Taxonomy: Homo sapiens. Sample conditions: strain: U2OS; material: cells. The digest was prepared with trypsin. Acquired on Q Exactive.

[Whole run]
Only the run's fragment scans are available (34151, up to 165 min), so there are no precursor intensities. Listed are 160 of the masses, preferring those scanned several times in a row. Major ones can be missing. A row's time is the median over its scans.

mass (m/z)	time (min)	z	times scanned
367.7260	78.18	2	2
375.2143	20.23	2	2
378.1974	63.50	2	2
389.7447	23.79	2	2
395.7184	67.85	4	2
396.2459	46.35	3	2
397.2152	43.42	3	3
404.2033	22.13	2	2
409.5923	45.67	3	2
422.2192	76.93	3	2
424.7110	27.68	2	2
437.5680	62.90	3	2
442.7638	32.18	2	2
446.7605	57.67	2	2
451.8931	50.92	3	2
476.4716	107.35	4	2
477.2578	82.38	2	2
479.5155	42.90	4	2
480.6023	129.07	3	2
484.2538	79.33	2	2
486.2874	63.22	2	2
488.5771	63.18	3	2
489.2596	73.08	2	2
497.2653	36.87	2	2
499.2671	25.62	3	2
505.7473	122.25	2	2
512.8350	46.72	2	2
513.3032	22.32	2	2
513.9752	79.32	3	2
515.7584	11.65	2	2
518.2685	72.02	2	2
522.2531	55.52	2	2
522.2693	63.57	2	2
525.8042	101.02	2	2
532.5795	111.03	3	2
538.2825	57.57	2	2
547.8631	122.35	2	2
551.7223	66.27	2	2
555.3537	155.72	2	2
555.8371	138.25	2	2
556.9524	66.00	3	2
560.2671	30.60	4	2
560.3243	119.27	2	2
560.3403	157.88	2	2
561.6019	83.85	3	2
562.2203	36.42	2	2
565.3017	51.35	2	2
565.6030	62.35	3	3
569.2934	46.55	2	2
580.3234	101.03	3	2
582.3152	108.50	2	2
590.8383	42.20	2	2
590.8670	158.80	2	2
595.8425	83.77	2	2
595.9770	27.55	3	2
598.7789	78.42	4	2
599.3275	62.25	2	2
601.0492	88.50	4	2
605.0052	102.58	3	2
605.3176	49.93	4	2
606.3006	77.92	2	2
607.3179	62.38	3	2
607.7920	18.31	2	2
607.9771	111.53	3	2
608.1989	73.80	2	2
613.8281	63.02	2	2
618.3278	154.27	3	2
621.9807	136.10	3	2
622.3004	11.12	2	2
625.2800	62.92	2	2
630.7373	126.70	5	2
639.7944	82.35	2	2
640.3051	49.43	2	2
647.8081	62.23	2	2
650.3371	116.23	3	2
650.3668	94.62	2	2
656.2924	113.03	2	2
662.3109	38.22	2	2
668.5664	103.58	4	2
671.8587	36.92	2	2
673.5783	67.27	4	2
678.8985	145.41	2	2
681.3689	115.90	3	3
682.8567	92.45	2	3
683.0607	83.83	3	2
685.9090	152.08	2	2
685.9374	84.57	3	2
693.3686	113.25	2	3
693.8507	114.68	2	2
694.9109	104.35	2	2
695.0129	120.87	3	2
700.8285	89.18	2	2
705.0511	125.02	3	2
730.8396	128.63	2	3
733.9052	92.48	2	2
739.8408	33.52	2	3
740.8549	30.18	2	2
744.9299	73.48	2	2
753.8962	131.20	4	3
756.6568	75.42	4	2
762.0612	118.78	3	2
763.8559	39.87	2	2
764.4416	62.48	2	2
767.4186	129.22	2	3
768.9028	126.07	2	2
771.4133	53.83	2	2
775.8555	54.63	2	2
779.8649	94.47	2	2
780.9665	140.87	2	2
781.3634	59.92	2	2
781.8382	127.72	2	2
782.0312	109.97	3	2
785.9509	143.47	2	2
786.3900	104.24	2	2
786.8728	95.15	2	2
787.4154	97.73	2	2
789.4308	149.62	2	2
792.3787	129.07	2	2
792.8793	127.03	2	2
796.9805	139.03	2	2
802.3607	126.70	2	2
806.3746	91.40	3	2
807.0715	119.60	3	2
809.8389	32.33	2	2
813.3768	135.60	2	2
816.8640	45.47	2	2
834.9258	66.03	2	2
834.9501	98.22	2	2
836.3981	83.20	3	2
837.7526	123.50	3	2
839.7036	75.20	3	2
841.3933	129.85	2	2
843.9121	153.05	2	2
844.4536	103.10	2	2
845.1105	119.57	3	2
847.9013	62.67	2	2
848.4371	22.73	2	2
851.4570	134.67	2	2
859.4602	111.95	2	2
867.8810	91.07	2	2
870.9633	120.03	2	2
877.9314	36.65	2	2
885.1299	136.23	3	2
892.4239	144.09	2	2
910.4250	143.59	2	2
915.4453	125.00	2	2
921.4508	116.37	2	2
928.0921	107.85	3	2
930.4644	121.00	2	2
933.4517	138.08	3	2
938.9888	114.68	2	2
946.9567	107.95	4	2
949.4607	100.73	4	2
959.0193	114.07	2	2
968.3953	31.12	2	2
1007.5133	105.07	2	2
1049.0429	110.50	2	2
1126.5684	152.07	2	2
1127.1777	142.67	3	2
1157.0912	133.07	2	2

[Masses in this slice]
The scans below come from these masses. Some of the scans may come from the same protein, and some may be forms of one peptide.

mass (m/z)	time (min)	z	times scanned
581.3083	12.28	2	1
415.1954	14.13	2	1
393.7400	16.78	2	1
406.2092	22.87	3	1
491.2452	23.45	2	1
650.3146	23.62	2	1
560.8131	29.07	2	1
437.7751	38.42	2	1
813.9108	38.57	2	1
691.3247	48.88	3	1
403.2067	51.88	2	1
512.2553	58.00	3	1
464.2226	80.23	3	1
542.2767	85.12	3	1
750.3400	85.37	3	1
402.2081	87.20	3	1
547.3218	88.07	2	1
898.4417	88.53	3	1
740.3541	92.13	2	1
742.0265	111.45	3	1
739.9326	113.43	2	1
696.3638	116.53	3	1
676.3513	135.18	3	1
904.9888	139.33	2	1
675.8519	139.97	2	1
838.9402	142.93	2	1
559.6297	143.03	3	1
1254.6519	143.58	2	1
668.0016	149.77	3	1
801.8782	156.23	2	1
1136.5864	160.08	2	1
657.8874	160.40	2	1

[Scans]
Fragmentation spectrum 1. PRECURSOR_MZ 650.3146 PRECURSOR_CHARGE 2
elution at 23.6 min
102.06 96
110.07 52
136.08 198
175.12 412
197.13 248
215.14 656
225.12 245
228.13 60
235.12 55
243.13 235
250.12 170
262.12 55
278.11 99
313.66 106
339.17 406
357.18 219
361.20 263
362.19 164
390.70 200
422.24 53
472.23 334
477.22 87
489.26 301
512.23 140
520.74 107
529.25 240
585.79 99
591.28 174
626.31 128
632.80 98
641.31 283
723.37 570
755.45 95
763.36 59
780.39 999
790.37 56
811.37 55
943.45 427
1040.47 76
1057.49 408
Peak identities:
- 102.06: a1
- 110.07: imm(H)
- 136.08: imm(Y)
- 175.12: y1
- 215.14: a2
- 225.12: b2-H2O
- 228.13: internal-LN
- 235.12: internal-PH
- 243.13: b2
- 250.12: internal-NY-CO
- 278.11: internal-NY
- 339.17: b3-H2O
- 357.18: b3
- 361.20: y2
- 362.19: y5++
- 390.70: y6++
- 472.23: y7++
- 489.26: y3
- 520.74: y8-NH3++
- 529.25: y8++
- 585.79: y9++
- 626.31: y4
- 641.31: precursor-H2O++
- 723.37: y5
- 763.36: y6-NH3
- 780.39: y6
- 811.37: b7
- 943.45: y7
- 1040.47: y8-NH3
- 1057.49: y8
Sequence: ELNYGPHQWR 99%
From: Beta-galactosidase (lacZ, P00722, Escherichia coli)

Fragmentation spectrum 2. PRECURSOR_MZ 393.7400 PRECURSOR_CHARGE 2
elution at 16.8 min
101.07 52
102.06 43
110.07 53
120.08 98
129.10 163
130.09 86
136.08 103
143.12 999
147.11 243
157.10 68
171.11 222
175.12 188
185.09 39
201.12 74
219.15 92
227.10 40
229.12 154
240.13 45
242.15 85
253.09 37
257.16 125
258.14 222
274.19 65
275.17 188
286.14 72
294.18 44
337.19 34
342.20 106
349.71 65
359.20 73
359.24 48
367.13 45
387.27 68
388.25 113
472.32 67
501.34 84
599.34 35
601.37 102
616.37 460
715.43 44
Peak identities:
- 101.07: imm(Q)
- 129.10: y1-H2O
- 130.09: y1-NH3
- 143.12: a2
- 147.11: y1
- 171.11: b2
- 201.12: internal-DL-CO
- 229.12: internal-DL
- 242.15: internal-IQ
- 257.16: y2-H2O
- 258.14: a3
- 275.17: y2
- 286.14: b3
- 342.20: internal-DLI
- 388.25: y3
- 501.34: y4
- 599.34: y5-NH3
- 616.37: y5
- 715.43: y6
Sequence: AVDLIQK 99%
From: Flap endonuclease 1 (FEN1, P39748) (or a close relative)

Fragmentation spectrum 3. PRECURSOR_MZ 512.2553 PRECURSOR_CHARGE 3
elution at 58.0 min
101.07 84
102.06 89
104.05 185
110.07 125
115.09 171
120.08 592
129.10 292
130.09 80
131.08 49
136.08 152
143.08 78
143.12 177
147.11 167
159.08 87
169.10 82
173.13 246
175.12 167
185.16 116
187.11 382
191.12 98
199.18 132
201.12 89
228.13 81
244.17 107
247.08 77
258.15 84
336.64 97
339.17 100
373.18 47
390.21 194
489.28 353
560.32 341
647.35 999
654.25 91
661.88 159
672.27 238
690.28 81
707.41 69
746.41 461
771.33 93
Peak identities:
- 101.07: imm(Q)
- 104.05: imm(M)
- 131.08: internal-SA-CO
- 159.08: internal-SA
- 169.10: internal-VS-H2O
- 173.13: internal-TV-CO
- 175.12: y1
- 187.11: internal-VS
- 201.12: internal-TV
- 228.13: internal-VQ
- 247.08: b2
- 258.15: internal-VSA
- 373.18: y3-NH3
- 390.21: y3
- 489.28: y4
- 560.32: y5
- 647.35: y6
- 672.27: b7-H2O
- 690.28: b7
- 746.41: y7
- 771.33: b8-H2O
Sequence: MDSPSATVVSAVQSR 99%
From: Keratin, type II cytoskeletal 80 (KRT80, Q6KB66) (or a close relative), a common contaminant

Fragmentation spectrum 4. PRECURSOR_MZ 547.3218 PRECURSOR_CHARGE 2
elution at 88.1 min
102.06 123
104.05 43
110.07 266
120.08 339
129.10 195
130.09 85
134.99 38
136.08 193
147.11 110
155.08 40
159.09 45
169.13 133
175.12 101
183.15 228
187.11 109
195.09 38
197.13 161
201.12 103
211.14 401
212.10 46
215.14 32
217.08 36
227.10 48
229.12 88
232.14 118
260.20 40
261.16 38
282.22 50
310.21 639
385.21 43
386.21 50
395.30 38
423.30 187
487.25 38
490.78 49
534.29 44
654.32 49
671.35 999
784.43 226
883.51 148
Peak identities:
- 136.08: imm(Y)
- 169.13: internal-PV-CO
- 175.12: y1
- 183.15: a2
- 197.13: internal-PV
- 211.14: b2
- 282.22: a3
- 310.21: b3
- 395.30: a4
- 423.30: b4
- 490.78: y8++
- 654.32: y5-NH3
- 671.35: y5
- 784.43: y6
- 883.51: y7
Sequence: LPVLGYIYR 99%
From: Transmembrane protein 25 (TMEM25, Q86YD3)

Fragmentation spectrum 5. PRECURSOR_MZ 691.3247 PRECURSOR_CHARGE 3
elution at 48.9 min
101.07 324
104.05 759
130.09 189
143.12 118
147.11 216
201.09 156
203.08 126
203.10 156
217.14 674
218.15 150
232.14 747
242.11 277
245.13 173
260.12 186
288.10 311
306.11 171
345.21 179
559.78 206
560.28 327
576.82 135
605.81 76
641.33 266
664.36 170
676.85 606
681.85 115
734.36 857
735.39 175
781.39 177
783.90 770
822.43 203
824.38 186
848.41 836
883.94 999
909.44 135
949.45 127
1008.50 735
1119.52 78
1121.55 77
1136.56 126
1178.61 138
Peak identities:
- 104.05: imm(M)
- 201.09: internal-AE
- 203.08: internal-MA
- 232.14: y2
- 288.10: b3-H2O
- 306.11: b3
- 605.81: y11++
- 641.33: y12++
- 676.85: y13++
- 734.36: y14++
- 781.39: y7
- 783.90: y15++
- 848.41: y16++
- 883.94: y17++
- 949.45: y18++
Sequence: SSMAEVDAAMAARPHSIDGR 99%
From: Heterogeneous nuclear ribonucleoproteins A2/B1 (HNRNPA2B1, P22626)

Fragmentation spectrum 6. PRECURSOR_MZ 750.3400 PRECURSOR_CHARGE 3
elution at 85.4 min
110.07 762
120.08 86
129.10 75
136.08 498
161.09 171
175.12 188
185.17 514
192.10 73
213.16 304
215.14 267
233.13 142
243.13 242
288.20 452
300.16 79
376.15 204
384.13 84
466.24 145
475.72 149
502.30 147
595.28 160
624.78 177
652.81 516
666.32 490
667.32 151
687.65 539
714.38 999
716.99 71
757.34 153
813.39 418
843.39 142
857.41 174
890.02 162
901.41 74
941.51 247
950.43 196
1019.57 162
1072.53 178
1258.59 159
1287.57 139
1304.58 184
Peak identities:
- 110.07: imm(H)
- 120.08: imm(F)
- 136.08: imm(Y)
- 161.09: a2
- 175.12: y1
- 376.15: internal-PYD
- 384.13: internal-DHM
- 466.24: y4
- 475.72: y8++
- 595.28: y5
- 652.81: y12++
- 666.32: y6
- 687.65: y18+++
- 757.34: internal-PYDHML
- 813.39: y7
- 843.39: y15++
- 950.43: y8
- 1287.57: y12-NH3
- 1304.58: y12
Sequence: TSPYDHMLPGAEHFAEYAGR 90%
From: 3-mercaptopyruvate sulfurtransferase (MPST, P25325)
Further peaks fit a co-eluting peptide: IEGEMQVPDVDIR, charge 2, m/z 750.87; its peaks: b2 243.13, y2 288.20, b3 300.16, y4 502.30, y6 714.38, y8 941.51

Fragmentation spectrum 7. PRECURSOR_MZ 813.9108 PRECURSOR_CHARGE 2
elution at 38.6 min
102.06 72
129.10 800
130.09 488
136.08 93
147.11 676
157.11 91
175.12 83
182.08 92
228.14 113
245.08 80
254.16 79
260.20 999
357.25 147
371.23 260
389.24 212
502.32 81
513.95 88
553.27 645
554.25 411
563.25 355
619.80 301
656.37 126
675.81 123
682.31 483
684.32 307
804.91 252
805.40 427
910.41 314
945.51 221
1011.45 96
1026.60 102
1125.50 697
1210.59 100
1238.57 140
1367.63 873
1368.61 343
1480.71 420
Peak identities:
- 102.06: imm(E)
- 129.10: y1-H2O
- 130.09: y1-NH3
- 147.11: y1
- 228.14: internal-NL
- 245.08: internal-DE
- 254.16: b2
- 260.20: y2
- 371.23: y3-H2O
- 389.24: y3
- 502.32: y4
- 553.27: b5
- 554.25: b10-H2O++
- 563.25: b10++
- 619.80: b11++
- 675.81: b12-NH3++
- 682.31: b6
- 684.32: b12++
- 804.91: precursor-H2O++
- 805.40: precursor-NH3++
- 910.41: b8
- 945.51: y8
- 1011.45: b9
- 1125.50: b10
- 1210.59: a11
- 1238.57: b11
- 1367.63: b12
- 1480.71: b13
Sequence: RPSPDEPMTNLELK 99%
From: Cysteine and histidine-rich domain-containing protein 1 (CHORDC1, Q9UHD1)

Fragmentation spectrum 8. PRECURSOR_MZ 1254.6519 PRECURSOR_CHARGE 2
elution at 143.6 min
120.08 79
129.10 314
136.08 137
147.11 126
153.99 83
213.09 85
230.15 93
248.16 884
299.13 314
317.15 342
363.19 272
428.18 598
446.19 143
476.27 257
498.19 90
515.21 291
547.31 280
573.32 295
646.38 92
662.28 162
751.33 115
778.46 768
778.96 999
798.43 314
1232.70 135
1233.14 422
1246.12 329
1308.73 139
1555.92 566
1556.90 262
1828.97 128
Peak identities:
- 120.08: imm(F)
- 129.10: y1-H2O
- 136.08: imm(Y)
- 147.11: y1
- 213.09: internal-DP
- 230.15: y2-H2O
- 248.16: y2
- 299.13: b3-H2O
- 317.15: b3
- 363.19: y3
- 428.18: b4-H2O
- 446.19: b4
- 476.27: y4
- 515.21: b5-H2O
- 547.31: y5
- 646.38: y6
- 662.28: b6-H2O
- 751.33: b7
- 778.46: y14++
- 778.96: y14++ isotope
- 1232.70: y11
- 1555.92: y14
Sequence: [+43.0058]-TATESFASDPILYRPVAVALDTK 90%
From: Pyruvate kinase PKM (PKM, P14618)

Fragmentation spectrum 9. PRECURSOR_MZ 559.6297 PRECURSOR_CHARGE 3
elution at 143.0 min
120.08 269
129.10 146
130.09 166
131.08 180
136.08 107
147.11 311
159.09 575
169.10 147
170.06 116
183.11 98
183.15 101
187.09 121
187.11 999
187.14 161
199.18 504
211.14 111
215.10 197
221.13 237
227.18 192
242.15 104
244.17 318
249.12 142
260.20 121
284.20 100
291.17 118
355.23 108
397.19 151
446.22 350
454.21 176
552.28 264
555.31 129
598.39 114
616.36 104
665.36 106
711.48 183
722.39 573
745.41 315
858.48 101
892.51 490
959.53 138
Peak identities:
- 120.08: imm(F)
- 129.10: y1-H2O
- 130.09: y1-NH3
- 147.11: y1
- 187.11: a2
- 187.14: y3++
- 215.10: b2
- 260.20: y2
- 555.31: y10-H2O++
- 616.36: y5
- 745.41: y6
- 858.48: y7
- 959.53: y8
Sequence: DVTFSPATIENELIK 99%
From: Mesencephalic astrocyte-derived neurotrophic factor (MANF, P55145)

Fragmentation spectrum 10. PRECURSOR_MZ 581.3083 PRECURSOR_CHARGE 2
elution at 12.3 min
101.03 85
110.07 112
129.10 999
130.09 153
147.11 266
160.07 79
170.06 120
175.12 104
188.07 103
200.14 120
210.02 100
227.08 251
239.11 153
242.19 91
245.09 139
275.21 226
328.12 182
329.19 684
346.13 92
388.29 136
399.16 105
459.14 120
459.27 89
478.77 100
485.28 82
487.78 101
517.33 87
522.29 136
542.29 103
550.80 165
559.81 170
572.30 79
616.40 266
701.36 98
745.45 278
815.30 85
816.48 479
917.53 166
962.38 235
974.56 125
Peak identities:
- 101.03: b1
- 129.10: y1-H2O
- 130.09: y1-NH3
- 147.11: y1
- 160.07: a2
- 170.06: b2-H2O
- 188.07: b2
- 227.08: b3-H2O
- 242.19: internal-LK
- 245.09: b3
- 275.21: y2
- 328.12: b4-H2O
- 346.13: b4
- 388.29: y3
- 399.16: b5-H2O
- 459.27: y8++
- 478.77: y9-H2O++
- 487.78: y9++
- 517.33: y4
- 522.29: y10-H2O++
- 572.30: precursor-H2O++
- 616.40: y5
- 745.45: y6
- 816.48: y7
- 917.53: y8
- 974.56: y9
Sequence: [+43.0058]-GSGTAEVELKK 90%
From: Pyruvate kinase PKM (PKM, P14618)

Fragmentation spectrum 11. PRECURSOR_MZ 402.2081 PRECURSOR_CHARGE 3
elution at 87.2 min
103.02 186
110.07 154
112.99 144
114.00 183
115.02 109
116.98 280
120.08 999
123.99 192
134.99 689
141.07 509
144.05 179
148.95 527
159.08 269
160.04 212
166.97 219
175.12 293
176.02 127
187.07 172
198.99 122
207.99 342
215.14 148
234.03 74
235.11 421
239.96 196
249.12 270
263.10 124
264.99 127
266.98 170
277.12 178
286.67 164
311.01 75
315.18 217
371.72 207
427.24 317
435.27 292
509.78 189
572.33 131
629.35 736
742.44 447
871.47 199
Peak identities: no ion series assigned
Sequence: unidentified

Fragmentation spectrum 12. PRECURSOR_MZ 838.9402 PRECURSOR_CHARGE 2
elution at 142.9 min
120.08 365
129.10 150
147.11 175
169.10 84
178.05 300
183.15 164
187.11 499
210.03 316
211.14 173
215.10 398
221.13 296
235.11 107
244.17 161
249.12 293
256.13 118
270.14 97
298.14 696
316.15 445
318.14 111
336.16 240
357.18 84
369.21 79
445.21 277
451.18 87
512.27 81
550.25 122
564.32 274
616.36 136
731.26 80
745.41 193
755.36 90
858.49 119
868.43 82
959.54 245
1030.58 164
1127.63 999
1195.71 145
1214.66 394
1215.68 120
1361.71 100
Same neutral mass as scan 9, in a different charge state and at about the same time. The peaks in common include that scan's b2, y1, y5, y6, y7 and y8.
Peak identities:
- 120.08: imm(F)
- 129.10: y1-H2O
- 147.11: y1
- 169.10: internal-PA
- 187.11: a2
- 215.10: b2
- 221.13: internal-TF-CO
- 235.11: internal-FS
- 249.12: internal-TF
- 256.13: internal-SPA
- 270.14: internal-PAT
- 298.14: b3-H2O
- 316.15: b3
- 318.14: internal-TFS-H2O
- 336.16: internal-TFS
- 357.18: internal-IEN
- 445.21: b4-H2O
- 512.27: internal-PATIE
- 550.25: b5
- 564.32: y10++
- 616.36: y5
- 745.41: y6
- 858.49: y7
- 959.54: y8
- 1030.58: y9
- 1127.63: y10
- 1214.66: y11
Sequence: DVTFSPATIENELIK 99%
From: Mesencephalic astrocyte-derived neurotrophic factor (MANF, P55145)

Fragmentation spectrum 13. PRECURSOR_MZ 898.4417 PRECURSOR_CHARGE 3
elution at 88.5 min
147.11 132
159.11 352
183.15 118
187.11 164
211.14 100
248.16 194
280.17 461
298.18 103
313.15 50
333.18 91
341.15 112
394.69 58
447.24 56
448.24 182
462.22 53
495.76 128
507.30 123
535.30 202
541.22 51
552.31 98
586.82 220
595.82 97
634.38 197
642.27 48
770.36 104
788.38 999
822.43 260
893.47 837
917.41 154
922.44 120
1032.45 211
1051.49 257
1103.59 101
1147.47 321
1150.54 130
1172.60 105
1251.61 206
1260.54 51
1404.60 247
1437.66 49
Peak identities:
- 147.11: y1
- 159.11: internal-SV-CO
- 183.15: internal-PL-CO
- 187.11: internal-SV
- 211.14: internal-PL
- 248.16: y2
- 280.17: internal-PLS-H2O
- 298.18: internal-PLS
- 341.15: internal-EPGG
- 394.69: y8++
- 447.24: b9++
- 448.24: y4
- 495.76: b10++
- 507.30: a5
- 535.30: b5
- 541.22: internal-PGGEAE
- 552.31: b11++
- 586.82: b12-H2O++
- 595.82: b12++
- 634.38: b6
- 770.36: y8-H2O
- 788.38: y8
- 822.43: b8
- 893.47: b9
- 917.41: y9
- 1032.45: y10
- 1103.59: b11
- 1147.47: y11
- 1150.54: b24-NH3++
- 1260.54: y12
- 1404.60: y14
Sequence: LGQHVVGMAPLSVGSLDDEPGGEAETK 99%
From: Elongation factor Ts, mitochondrial (TSFM, P43897)

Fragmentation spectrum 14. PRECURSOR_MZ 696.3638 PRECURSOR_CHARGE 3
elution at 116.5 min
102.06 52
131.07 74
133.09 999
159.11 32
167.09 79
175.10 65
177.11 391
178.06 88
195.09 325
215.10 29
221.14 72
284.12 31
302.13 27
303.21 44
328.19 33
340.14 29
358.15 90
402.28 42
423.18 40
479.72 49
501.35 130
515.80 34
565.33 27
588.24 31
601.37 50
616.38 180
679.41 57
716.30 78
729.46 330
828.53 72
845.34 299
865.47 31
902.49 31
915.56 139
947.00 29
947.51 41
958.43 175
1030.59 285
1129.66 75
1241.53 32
Peak identities:
- 102.06: imm(E)
- 167.09: a2
- 195.09: b2
- 215.10: internal-VD
- 284.12: internal-VDS-H2O
- 302.13: internal-VDS
- 303.21: y2
- 328.19: internal-LVD
- 340.14: b3-H2O
- 358.15: b3
- 402.28: y3
- 423.18: b8++
- 479.72: b9++
- 501.35: y4
- 515.80: y9++
- 565.33: y10++
- 588.24: b5
- 616.38: y5
- 716.30: b7
- 729.46: y6
- 828.53: y7
- 845.34: b8
- 865.47: y16++
- 915.56: y8
- 947.00: y17++
- 947.51: y17++ isotope
- 958.43: b9
- 1030.59: y9
- 1129.66: y10
Sequence: GHYTEGAELVDSVLDVVRK 99%
From: Tubulin beta chain (TUBB, P07437) (or a close relative)

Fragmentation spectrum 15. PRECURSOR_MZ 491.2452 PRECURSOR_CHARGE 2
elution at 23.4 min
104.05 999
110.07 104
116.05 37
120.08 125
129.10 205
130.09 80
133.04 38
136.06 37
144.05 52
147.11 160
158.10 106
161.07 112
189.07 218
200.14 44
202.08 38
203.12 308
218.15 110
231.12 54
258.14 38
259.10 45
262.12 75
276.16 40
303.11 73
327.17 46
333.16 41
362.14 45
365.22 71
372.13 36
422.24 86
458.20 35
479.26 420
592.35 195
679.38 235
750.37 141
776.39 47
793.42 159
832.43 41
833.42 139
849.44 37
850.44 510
Peak identities:
- 104.05: imm(M)
- 120.08: imm(F)
- 129.10: y1-H2O
- 130.09: y1-NH3
- 147.11: y1
- 161.07: a2
- 189.07: b2
- 200.14: y2-H2O
- 202.08: internal-NS
- 218.15: y2
- 258.14: internal-SLG
- 259.10: internal-GNS
- 262.12: internal-GGF
- 303.11: b3
- 333.16: internal-GGFA
- 365.22: y3
- 372.13: b4-H2O
- 422.24: y4
- 479.26: y5
- 592.35: y6
- 679.38: y7
- 776.39: y8-NH3
- 793.42: y8
- 832.43: y9-H2O
- 833.42: y9-NH3
- 850.44: y9
Sequence: MGNSLGGFAK 99%
From: Beta-galactosidase (lacZ, P00722, Escherichia coli)

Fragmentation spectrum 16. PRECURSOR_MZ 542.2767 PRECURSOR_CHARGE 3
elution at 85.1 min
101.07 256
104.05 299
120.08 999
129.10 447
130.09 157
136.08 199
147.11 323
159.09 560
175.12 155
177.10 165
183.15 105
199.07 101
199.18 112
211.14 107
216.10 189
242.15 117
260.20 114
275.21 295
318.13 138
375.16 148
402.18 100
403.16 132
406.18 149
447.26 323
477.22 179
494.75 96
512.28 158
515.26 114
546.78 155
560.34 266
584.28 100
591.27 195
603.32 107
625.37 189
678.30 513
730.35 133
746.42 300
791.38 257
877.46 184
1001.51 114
Peak identities:
- 101.07: a1
- 104.05: imm(M)
- 120.08: imm(F)
- 129.10: y1-H2O
- 130.09: y1-NH3
- 147.11: y1
- 159.09: imm(W)
- 199.07: b2-NH3
- 216.10: b2
- 275.21: y2
- 318.13: internal-MW
- 402.18: b4-H2O
- 403.16: b4-NH3
- 447.26: y4
- 494.75: y8-NH3++
- 515.26: b5-H2O
- 546.78: y9++
- 560.34: y5
- 603.32: y10++
- 730.35: b7-H2O
- 746.42: y6
- 877.46: y7
Sequence: QSGFLSQMWIGDKK 99%
From: Beta-galactosidase (lacZ, P00722, Escherichia coli)

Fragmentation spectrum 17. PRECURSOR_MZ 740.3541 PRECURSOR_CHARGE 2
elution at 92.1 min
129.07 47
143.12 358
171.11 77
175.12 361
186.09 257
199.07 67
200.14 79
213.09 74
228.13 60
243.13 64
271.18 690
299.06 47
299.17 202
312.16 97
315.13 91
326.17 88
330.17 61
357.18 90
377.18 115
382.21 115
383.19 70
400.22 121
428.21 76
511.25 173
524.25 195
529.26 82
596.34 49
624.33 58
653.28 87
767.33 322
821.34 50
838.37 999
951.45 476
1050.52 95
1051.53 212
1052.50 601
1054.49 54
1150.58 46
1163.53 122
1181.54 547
Peak identities:
- 129.07: b2
- 143.12: internal-GI-CO
- 171.11: internal-GI
- 175.12: y1
- 186.09: b3
- 228.13: internal-GGI
- 243.13: internal-IE
- 271.18: a4
- 299.17: b4
- 315.13: internal-ANE
- 357.18: internal-GGIE
- 377.18: y3
- 400.22: a5
- 428.21: b5
- 511.25: b6-H2O
- 524.25: y4
- 529.26: b6
- 624.33: b7-H2O
- 653.28: y5
- 767.33: y6
- 821.34: y7-NH3
- 838.37: y7
- 951.45: y8
- 1052.50: y9
- 1163.53: y10-H2O
- 1181.54: y10
Sequence: AGGIETIANEFSDR 99%
From: Heat shock protein 105 kDa (HSPH1, Q92598)

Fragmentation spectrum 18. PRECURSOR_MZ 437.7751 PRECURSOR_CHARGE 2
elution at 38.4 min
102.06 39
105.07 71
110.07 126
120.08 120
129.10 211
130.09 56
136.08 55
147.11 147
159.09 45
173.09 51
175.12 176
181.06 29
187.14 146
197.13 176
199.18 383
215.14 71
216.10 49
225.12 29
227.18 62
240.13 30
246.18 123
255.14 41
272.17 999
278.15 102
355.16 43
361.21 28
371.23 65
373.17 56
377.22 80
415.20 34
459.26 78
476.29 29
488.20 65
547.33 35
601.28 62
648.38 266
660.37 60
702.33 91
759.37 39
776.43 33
Peak identities:
- 129.10: y1-H2O
- 130.09: y1-NH3
- 147.11: y1
- 199.18: a2
- 227.18: b2
- 278.15: y2
- 371.23: internal-TAVV
- 377.22: y3
- 476.29: y4
- 547.33: y5
- 648.38: y6
Sequence: LITAVVMK 99%
From: Protein transport protein Sec31A (SEC31A, O94979)

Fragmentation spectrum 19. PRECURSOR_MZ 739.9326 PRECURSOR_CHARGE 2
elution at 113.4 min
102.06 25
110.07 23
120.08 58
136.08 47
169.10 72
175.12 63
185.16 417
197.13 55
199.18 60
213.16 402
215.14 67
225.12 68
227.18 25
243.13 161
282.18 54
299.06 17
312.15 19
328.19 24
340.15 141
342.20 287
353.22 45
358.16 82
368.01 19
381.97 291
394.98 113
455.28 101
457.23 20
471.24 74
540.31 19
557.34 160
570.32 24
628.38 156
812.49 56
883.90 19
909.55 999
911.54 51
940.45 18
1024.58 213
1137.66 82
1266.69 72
Peak identities:
- 102.06: imm(E)
- 169.10: internal-PA
- 175.12: y1
- 185.16: a2
- 197.13: internal-PV
- 213.16: b2
- 215.14: internal-LE-CO
- 225.12: internal-LE-H2O
- 243.13: internal-LE
- 282.18: internal-PAL
- 340.15: internal-ELD-H2O
- 342.20: b3
- 353.22: internal-PALA
- 358.16: internal-ELD
- 455.28: b4
- 471.24: internal-LELD
- 540.31: y5-NH3
- 557.34: y5
- 570.32: b5
- 628.38: y6
- 812.49: y8
- 909.55: y9
- 1024.58: y10
- 1137.66: y11
Sequence: VLELDPALAPVVSR 99%
From: AH receptor-interacting protein (AIP, O00170)

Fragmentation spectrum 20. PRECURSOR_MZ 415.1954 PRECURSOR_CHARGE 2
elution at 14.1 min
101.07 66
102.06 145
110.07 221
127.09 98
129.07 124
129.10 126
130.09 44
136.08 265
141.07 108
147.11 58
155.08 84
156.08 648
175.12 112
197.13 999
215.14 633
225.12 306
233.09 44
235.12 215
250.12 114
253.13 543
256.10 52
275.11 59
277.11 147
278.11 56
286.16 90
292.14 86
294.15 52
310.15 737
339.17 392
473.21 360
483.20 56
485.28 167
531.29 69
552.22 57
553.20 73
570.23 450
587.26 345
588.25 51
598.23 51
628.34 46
Compared with scan 1, this peptide measures about 470.24 Da lighter. Shifted by that mass: that scan's y4 to 156.08 (y1 here), y5 to 253.13 (y2 here), y6 to 310.15 (y3 here), y7 to 473.21 (y4 here), y8 to 587.26 (y5 here).
Peak identities:
- 102.06: a1
- 110.07: imm(H)
- 127.09: internal-GP-CO
- 136.08: imm(Y)
- 155.08: internal-GP
- 156.08: y1
- 215.14: a2
- 225.12: b2-H2O
- 235.12: y2-H2O
- 250.12: internal-NY-CO
- 253.13: y2
- 278.11: internal-NY
- 292.14: y3-H2O
- 310.15: y3
- 339.17: b3-H2O
- 473.21: y4
- 570.23: y5-NH3
- 587.26: y5
Sequence: ELNYGPH 99%
From: Beta-galactosidase (lacZ, P00722, Escherichia coli)

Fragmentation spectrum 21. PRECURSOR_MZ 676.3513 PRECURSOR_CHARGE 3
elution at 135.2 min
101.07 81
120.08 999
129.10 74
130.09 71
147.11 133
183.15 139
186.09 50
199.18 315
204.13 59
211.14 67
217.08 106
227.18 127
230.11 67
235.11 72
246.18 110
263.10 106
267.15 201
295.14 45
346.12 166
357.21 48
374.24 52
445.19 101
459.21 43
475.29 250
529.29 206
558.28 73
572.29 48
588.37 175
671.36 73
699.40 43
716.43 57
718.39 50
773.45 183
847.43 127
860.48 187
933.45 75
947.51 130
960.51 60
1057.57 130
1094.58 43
Peak identities:
- 101.07: imm(Q)
- 120.08: imm(F)
- 129.10: y1-H2O
- 130.09: y1-NH3
- 147.11: y1
- 186.09: internal-GQ
- 199.18: a2
- 217.08: internal-SE
- 227.18: b2
- 230.11: internal-TQ
- 235.11: internal-FS
- 246.18: y2
- 263.10: internal-FD
- 346.12: internal-SEE
- 357.21: y3-NH3
- 374.24: y3
- 445.19: internal-SEEV
- 459.21: internal-LSEE
- 475.29: y4
- 572.29: b5
- 588.37: y5
- 671.36: b6
- 699.40: y6-NH3
- 716.43: y6
- 773.45: y7
- 860.48: y8
- 933.45: b8
- 947.51: y9
- 1094.58: y10
Sequence: LLSEEVFDFSSGQITQVK 99%
From: Exportin-1 (XPO1, O14980)

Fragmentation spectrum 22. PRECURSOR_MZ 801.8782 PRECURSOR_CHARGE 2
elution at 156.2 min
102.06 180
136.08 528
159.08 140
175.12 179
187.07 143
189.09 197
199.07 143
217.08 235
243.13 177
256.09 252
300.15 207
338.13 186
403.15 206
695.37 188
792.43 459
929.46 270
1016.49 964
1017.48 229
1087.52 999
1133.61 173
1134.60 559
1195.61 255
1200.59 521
Peak identities:
- 102.06: imm(E)
- 159.08: internal-TG
- 175.12: y1
- 187.07: internal-GE
- 189.09: a2
- 199.07: b2-H2O
- 217.08: b2
- 243.13: internal-EL
- 256.09: b3-H2O
- 300.15: internal-GEL
- 403.15: b4
- 929.46: y7
- 1016.49: y8
- 1087.52: y9
- 1200.59: y10
Sequence: DTGELASSFLEFMR 90%
From: Protein virilizer homolog (VIRMA, Q69YN4)

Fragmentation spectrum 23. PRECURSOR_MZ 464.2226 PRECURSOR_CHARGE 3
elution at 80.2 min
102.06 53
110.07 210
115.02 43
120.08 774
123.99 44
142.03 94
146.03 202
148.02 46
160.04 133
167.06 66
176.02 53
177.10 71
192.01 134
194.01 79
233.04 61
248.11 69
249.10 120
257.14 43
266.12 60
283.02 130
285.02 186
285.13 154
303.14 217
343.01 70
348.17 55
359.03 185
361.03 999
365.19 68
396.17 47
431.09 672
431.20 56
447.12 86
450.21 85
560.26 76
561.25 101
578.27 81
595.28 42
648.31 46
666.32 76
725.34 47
Peak identities:
- 102.06: imm(E)
- 110.07: imm(H)
- 120.08: imm(F)
- 248.11: b2-H2O
- 249.10: b2-NH3
- 266.12: b2
- 285.13: y2-H2O
- 303.14: y2
- 348.17: b3-NH3
- 365.19: b3
- 450.21: y3
- 561.25: y4-NH3
- 578.27: y4
- 595.28: b5
- 648.31: b6-H2O
- 666.32: b6
- 725.34: y5
Sequence: QHVTEAFQFHF 99%
From: D-3-phosphoglycerate dehydrogenase (PHGDH, O43175)

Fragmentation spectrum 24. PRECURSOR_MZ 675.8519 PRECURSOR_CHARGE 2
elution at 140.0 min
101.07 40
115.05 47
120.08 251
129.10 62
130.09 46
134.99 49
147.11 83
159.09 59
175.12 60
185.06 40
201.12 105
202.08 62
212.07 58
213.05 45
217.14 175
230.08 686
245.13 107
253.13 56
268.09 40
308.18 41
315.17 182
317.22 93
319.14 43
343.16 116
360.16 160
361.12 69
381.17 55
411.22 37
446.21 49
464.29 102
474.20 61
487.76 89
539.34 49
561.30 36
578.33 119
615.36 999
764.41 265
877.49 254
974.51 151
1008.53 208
Peak identities:
- 115.05: b2
- 120.08: imm(F)
- 129.10: y1-H2O
- 130.09: y1-NH3
- 147.11: y1
- 159.09: imm(W)
- 202.08: a3
- 212.07: b3-H2O
- 217.14: internal-IM-CO
- 230.08: b3
- 245.13: internal-IM
- 315.17: a4
- 317.22: y3
- 319.14: internal-NFG
- 343.16: b4
- 446.21: a5
- 464.29: y4
- 474.20: b5
- 561.30: y5-NH3
- 578.33: y5
- 764.41: y6
- 877.49: y7
- 1008.53: y8
Sequence: GGDIMLWNFGIK 90%
From: DNA damage-binding protein 2 (DDB2, Q92466)

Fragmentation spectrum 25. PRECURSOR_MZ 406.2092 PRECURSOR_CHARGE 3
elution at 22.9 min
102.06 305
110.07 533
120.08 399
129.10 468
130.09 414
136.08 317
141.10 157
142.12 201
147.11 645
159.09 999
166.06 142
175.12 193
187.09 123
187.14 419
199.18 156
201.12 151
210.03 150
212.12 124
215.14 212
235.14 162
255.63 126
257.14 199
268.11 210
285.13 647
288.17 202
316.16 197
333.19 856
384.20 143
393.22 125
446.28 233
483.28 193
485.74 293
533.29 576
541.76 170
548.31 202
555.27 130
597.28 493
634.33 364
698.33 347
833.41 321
Peak identities:
- 102.06: imm(E)
- 110.07: imm(H)
- 120.08: imm(F)
- 129.10: y1-H2O
- 130.09: y1-NH3
- 147.11: y1
- 159.09: imm(W)
- 201.12: internal-SL
- 257.14: internal-FH-CO
- 285.13: internal-FH
- 316.16: y2-NH3
- 333.19: y2
- 384.20: b3
- 446.28: y3
- 485.74: y8++
- 555.27: b5
- 833.41: y7
Sequence: VFHGNESLWK 99%
From: Dehydrogenase/reductase SDR family member 2, mitochondrial (DHRS2, Q13268)

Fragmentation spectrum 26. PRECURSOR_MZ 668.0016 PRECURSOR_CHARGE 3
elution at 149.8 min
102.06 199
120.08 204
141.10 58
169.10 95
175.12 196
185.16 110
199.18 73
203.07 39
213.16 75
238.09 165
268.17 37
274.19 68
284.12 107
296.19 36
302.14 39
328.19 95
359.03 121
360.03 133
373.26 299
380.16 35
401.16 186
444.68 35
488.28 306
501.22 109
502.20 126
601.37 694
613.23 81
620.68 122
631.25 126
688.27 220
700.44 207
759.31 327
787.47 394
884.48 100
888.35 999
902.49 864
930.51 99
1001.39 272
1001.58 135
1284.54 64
Peak identities:
- 102.06: imm(E)
- 175.12: y1
- 185.16: internal-LV-CO
- 203.07: internal-DS
- 213.16: internal-LV
- 238.09: b2
- 274.19: y2
- 284.12: internal-VDS-H2O
- 302.14: internal-VDS
- 328.19: internal-LVD
- 373.26: y3
- 380.16: b7++
- 401.16: b3
- 444.68: b8++
- 488.28: y4
- 501.22: b9++
- 502.20: b4
- 601.37: y5
- 613.23: b5-H2O
- 631.25: b5
- 688.27: b6
- 700.44: y6
- 759.31: b7
- 787.47: y7
- 884.48: y8-H2O
- 888.35: b8
- 902.49: y8
- 1284.54: b12-H2O
Sequence: [+43.0058]-GHYTEGAELVDSVLDVVR 90%
From: Tubulin beta chain (TUBB, P07437) (or a close relative)

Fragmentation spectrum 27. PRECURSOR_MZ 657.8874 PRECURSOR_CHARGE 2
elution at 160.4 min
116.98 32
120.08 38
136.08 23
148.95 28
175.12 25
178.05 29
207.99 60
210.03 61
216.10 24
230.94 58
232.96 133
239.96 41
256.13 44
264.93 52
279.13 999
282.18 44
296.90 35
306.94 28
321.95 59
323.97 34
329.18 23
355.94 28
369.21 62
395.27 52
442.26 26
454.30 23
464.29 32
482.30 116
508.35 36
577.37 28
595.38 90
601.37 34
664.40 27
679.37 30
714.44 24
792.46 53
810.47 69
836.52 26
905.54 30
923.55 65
Peak identities:
- 136.08: imm(Y)
- 216.10: internal-SQ
- 256.13: b3
- 279.13: y2
- 282.18: internal-PAL
- 329.18: internal-LSQ
- 369.21: b4
- 395.27: internal-PALL
- 442.26: internal-LLSQ
- 454.30: a5
- 464.29: b5-H2O
- 482.30: b5
- 508.35: internal-PALLL
- 577.37: b6-H2O
- 595.38: b6
- 664.40: b7-H2O
- 792.46: b8-H2O
- 810.47: b8
- 905.54: b9-H2O
- 923.55: b9
Sequence: SPALLLSQLLPY 99%
From: Dehydrogenase/reductase SDR family member 2, mitochondrial (DHRS2, Q13268)

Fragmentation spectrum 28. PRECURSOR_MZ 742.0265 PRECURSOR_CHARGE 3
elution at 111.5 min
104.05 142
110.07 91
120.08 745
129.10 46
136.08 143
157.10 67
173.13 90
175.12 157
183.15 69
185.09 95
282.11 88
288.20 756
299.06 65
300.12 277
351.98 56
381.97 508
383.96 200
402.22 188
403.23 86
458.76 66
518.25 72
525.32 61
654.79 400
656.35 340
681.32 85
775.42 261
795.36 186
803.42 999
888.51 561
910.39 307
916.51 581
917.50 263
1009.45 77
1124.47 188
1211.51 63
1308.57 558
Peak identities:
- 104.05: imm(M)
- 120.08: imm(F)
- 136.08: imm(Y)
- 157.10: internal-PS-CO
- 175.12: y1
- 185.09: internal-PS
- 282.11: internal-PSD-H2O
- 288.20: y2
- 300.12: internal-PSD
- 402.22: b7++
- 403.23: y3
- 458.76: b8++
- 518.25: y4
- 525.32: b5
- 654.79: y11++
- 656.35: b6
- 681.32: y5
- 795.36: y6
- 803.42: b7
- 888.51: a8
- 910.39: y7
- 916.51: b8
- 1009.45: y8
- 1124.47: y9
- 1211.51: y10
- 1308.57: y11
Sequence: GRPITMFIPSDVDNYDDIR 99%
From: Echinoderm microtubule-associated protein-like 4 (EML4, Q9HC35)

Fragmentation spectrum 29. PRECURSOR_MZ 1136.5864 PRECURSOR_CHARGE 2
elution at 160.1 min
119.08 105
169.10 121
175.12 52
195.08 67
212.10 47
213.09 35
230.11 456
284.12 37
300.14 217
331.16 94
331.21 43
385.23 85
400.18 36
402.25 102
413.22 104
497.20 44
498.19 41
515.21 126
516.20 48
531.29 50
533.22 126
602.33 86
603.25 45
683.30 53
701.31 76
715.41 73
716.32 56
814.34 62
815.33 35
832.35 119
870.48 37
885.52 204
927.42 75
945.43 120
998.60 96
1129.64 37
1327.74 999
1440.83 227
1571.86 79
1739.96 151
Peak identities:
- 169.10: internal-PA
- 175.12: y1
- 212.10: b2-H2O
- 213.09: b2-NH3
- 230.11: b2
- 284.12: internal-DPA
- 300.14: internal-PAM
- 331.16: b3
- 331.21: y3
- 400.18: b4-H2O
- 402.25: y4
- 413.22: internal-PAML
- 515.21: b5-H2O
- 531.29: y5
- 533.22: b5
- 602.33: y6
- 683.30: b7-H2O
- 701.31: b7
- 715.41: y7
- 814.34: b8-H2O
- 815.33: b8-NH3
- 832.35: b8
- 870.48: y17++
- 885.52: y9
- 927.42: b9-H2O
- 945.43: b9
- 998.60: y10
- 1129.64: y11
- 1327.74: y13
- 1440.83: y14
- 1571.86: y15
- 1739.96: y17
Sequence: TQTSDPAMLPTMIGLLAEAGVR 99%
From: D-3-phosphoglycerate dehydrogenase (PHGDH, O43175)

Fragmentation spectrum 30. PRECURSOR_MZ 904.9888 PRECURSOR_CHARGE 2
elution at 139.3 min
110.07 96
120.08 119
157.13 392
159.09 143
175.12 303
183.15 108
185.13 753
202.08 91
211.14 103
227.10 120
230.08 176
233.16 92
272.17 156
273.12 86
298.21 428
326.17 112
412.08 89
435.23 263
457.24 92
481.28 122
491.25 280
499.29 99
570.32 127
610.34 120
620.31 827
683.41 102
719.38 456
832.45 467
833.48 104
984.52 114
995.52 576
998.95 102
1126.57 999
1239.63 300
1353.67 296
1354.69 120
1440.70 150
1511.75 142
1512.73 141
Peak identities:
- 157.13: a2
- 175.12: y1
- 185.13: b2
- 202.08: internal-SN
- 272.17: y2
- 273.12: internal-ASN
- 298.21: b3
- 435.23: y3
- 570.32: b6
- 620.31: y5
- 683.41: b7
- 719.38: y6
- 832.45: y7
- 995.52: y8
- 1126.57: y9
- 1239.63: y10
- 1511.75: y13
Sequence: AIIASNIMYIVGQYPR 99%
From: Exportin-1 (XPO1, O14980)

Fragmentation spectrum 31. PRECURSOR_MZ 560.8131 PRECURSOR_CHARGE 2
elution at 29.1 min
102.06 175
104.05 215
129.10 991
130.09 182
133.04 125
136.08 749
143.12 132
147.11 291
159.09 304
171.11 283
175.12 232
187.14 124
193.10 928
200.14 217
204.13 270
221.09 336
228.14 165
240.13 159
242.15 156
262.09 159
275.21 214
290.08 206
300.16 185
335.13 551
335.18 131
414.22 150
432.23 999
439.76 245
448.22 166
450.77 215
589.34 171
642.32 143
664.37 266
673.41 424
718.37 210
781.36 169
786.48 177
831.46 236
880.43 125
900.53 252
Peak identities:
- 104.05: imm(M)
- 129.10: y1-H2O
- 130.09: y1-NH3
- 136.08: imm(Y)
- 147.11: y1
- 193.10: a2
- 200.14: internal-NL-CO
- 204.13: y2
- 221.09: b2
- 228.14: internal-NL
- 335.13: b3
- 335.18: y3
- 414.22: y4-H2O
- 432.23: y4
- 448.22: b4
- 450.77: y8++
- 673.41: y6
- 786.48: y7
- 900.53: y8
Sequence: GYNLLKPMGK 99%
From: Synaptic vesicle membrane protein VAT-1 homolog (VAT1, Q99536)

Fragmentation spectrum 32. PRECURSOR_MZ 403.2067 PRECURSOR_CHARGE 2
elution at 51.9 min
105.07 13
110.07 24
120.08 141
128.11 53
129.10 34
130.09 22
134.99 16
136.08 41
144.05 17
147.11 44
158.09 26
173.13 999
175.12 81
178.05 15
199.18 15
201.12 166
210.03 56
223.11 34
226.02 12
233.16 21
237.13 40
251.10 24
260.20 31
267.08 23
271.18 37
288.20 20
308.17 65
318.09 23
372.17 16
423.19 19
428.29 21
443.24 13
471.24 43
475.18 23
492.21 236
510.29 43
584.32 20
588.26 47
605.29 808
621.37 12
Peak identities:
- 158.09: y1-NH3
- 173.13: a2
- 175.12: y1
- 201.12: b2
- 318.09: internal-DDS
- 475.18: y4-NH3
- 492.21: y4
- 588.26: y5-NH3
- 605.29: y5
Sequence: TVLDDSR 75%
From: AH receptor-interacting protein (AIP, O00170) (or a close relative), if the peptide is right

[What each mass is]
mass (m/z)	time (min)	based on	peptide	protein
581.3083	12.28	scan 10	[+43.0058]-GSGTAEVELKK	PKM
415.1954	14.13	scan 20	ELNYGPH	lacZ
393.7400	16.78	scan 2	AVDLIQK	FEN1 (or a close relative)
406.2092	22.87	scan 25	VFHGNESLWK	DHRS2
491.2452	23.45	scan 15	MGNSLGGFAK	lacZ
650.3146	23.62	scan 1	ELNYGPHQWR	lacZ
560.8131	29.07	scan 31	GYNLLKPMGK	VAT1
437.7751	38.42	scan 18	LITAVVMK	SEC31A
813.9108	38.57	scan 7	RPSPDEPMTNLELK	CHORDC1
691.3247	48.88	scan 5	SSMAEVDAAMAARPHSIDGR	HNRNPA2B1
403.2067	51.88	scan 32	TVLDDSR (uncertain)	AIP (or a close relative), if the peptide is right
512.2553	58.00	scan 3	MDSPSATVVSAVQSR	KRT80 (or a close relative), a contaminant
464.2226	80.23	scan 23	QHVTEAFQFHF	PHGDH
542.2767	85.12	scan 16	QSGFLSQMWIGDKK	lacZ
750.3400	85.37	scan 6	TSPYDHMLPGAEHFAEYAGR	MPST
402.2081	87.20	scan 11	unknown	-
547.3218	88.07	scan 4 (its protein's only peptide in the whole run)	LPVLGYIYR	TMEM25 (rests on one peptide)
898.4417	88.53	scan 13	LGQHVVGMAPLSVGSLDDEPGGEAETK	TSFM
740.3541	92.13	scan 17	AGGIETIANEFSDR	HSPH1
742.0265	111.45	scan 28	GRPITMFIPSDVDNYDDIR	EML4
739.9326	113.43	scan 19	VLELDPALAPVVSR	AIP
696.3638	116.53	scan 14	GHYTEGAELVDSVLDVVRK	TUBB (or a close relative)
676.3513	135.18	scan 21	LLSEEVFDFSSGQITQVK	XPO1
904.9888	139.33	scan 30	AIIASNIMYIVGQYPR	XPO1
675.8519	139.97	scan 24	GGDIMLWNFGIK	DDB2
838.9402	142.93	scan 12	DVTFSPATIENELIK	MANF
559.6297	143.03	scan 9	DVTFSPATIENELIK	MANF
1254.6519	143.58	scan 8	[+43.0058]-TATESFASDPILYRPVAVALDTK	PKM
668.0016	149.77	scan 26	[+43.0058]-GHYTEGAELVDSVLDVVR	TUBB (or a close relative)
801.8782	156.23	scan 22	DTGELASSFLEFMR	VIRMA
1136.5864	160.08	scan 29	TQTSDPAMLPTMIGLLAEAGVR	PHGDH
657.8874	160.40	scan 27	SPALLLSQLLPY	DHRS2

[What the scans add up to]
- Scans 1, 15, 16 and 20: 4 peptides of Beta-galactosidase (lacZ, P00722, Escherichia coli). These scans cover residues 543-552, 762-775 and 944-953 of its 1024 residues.
- Scans 8 and 10: 2 peptides of Pyruvate kinase PKM (PKM, P14618). These scans cover residues 93-115 and 126-136 of its 531 residues.
- Scans 14 and 26: 2 peptides of Tubulin beta chain (TUBB, P07437). These scans cover residues 104-122 of its 444 residues. Each could also come from a close relative.
- Scans 21 and 30: 2 peptides of Exportin-1 (XPO1, O14980). These scans cover residues 173-190 and 538-553 of its 1071 residues.
- Scans 23 and 29: 2 peptides of D-3-phosphoglycerate dehydrogenase (PHGDH, O43175). These scans cover residues 470-491 and 523-533 of its 533 residues.
- Scans 25 and 27: 2 peptides of Dehydrogenase/reductase SDR family member 2, mitochondrial (DHRS2, Q13268). These scans cover residues 148-159 and 225-234 of its 280 residues.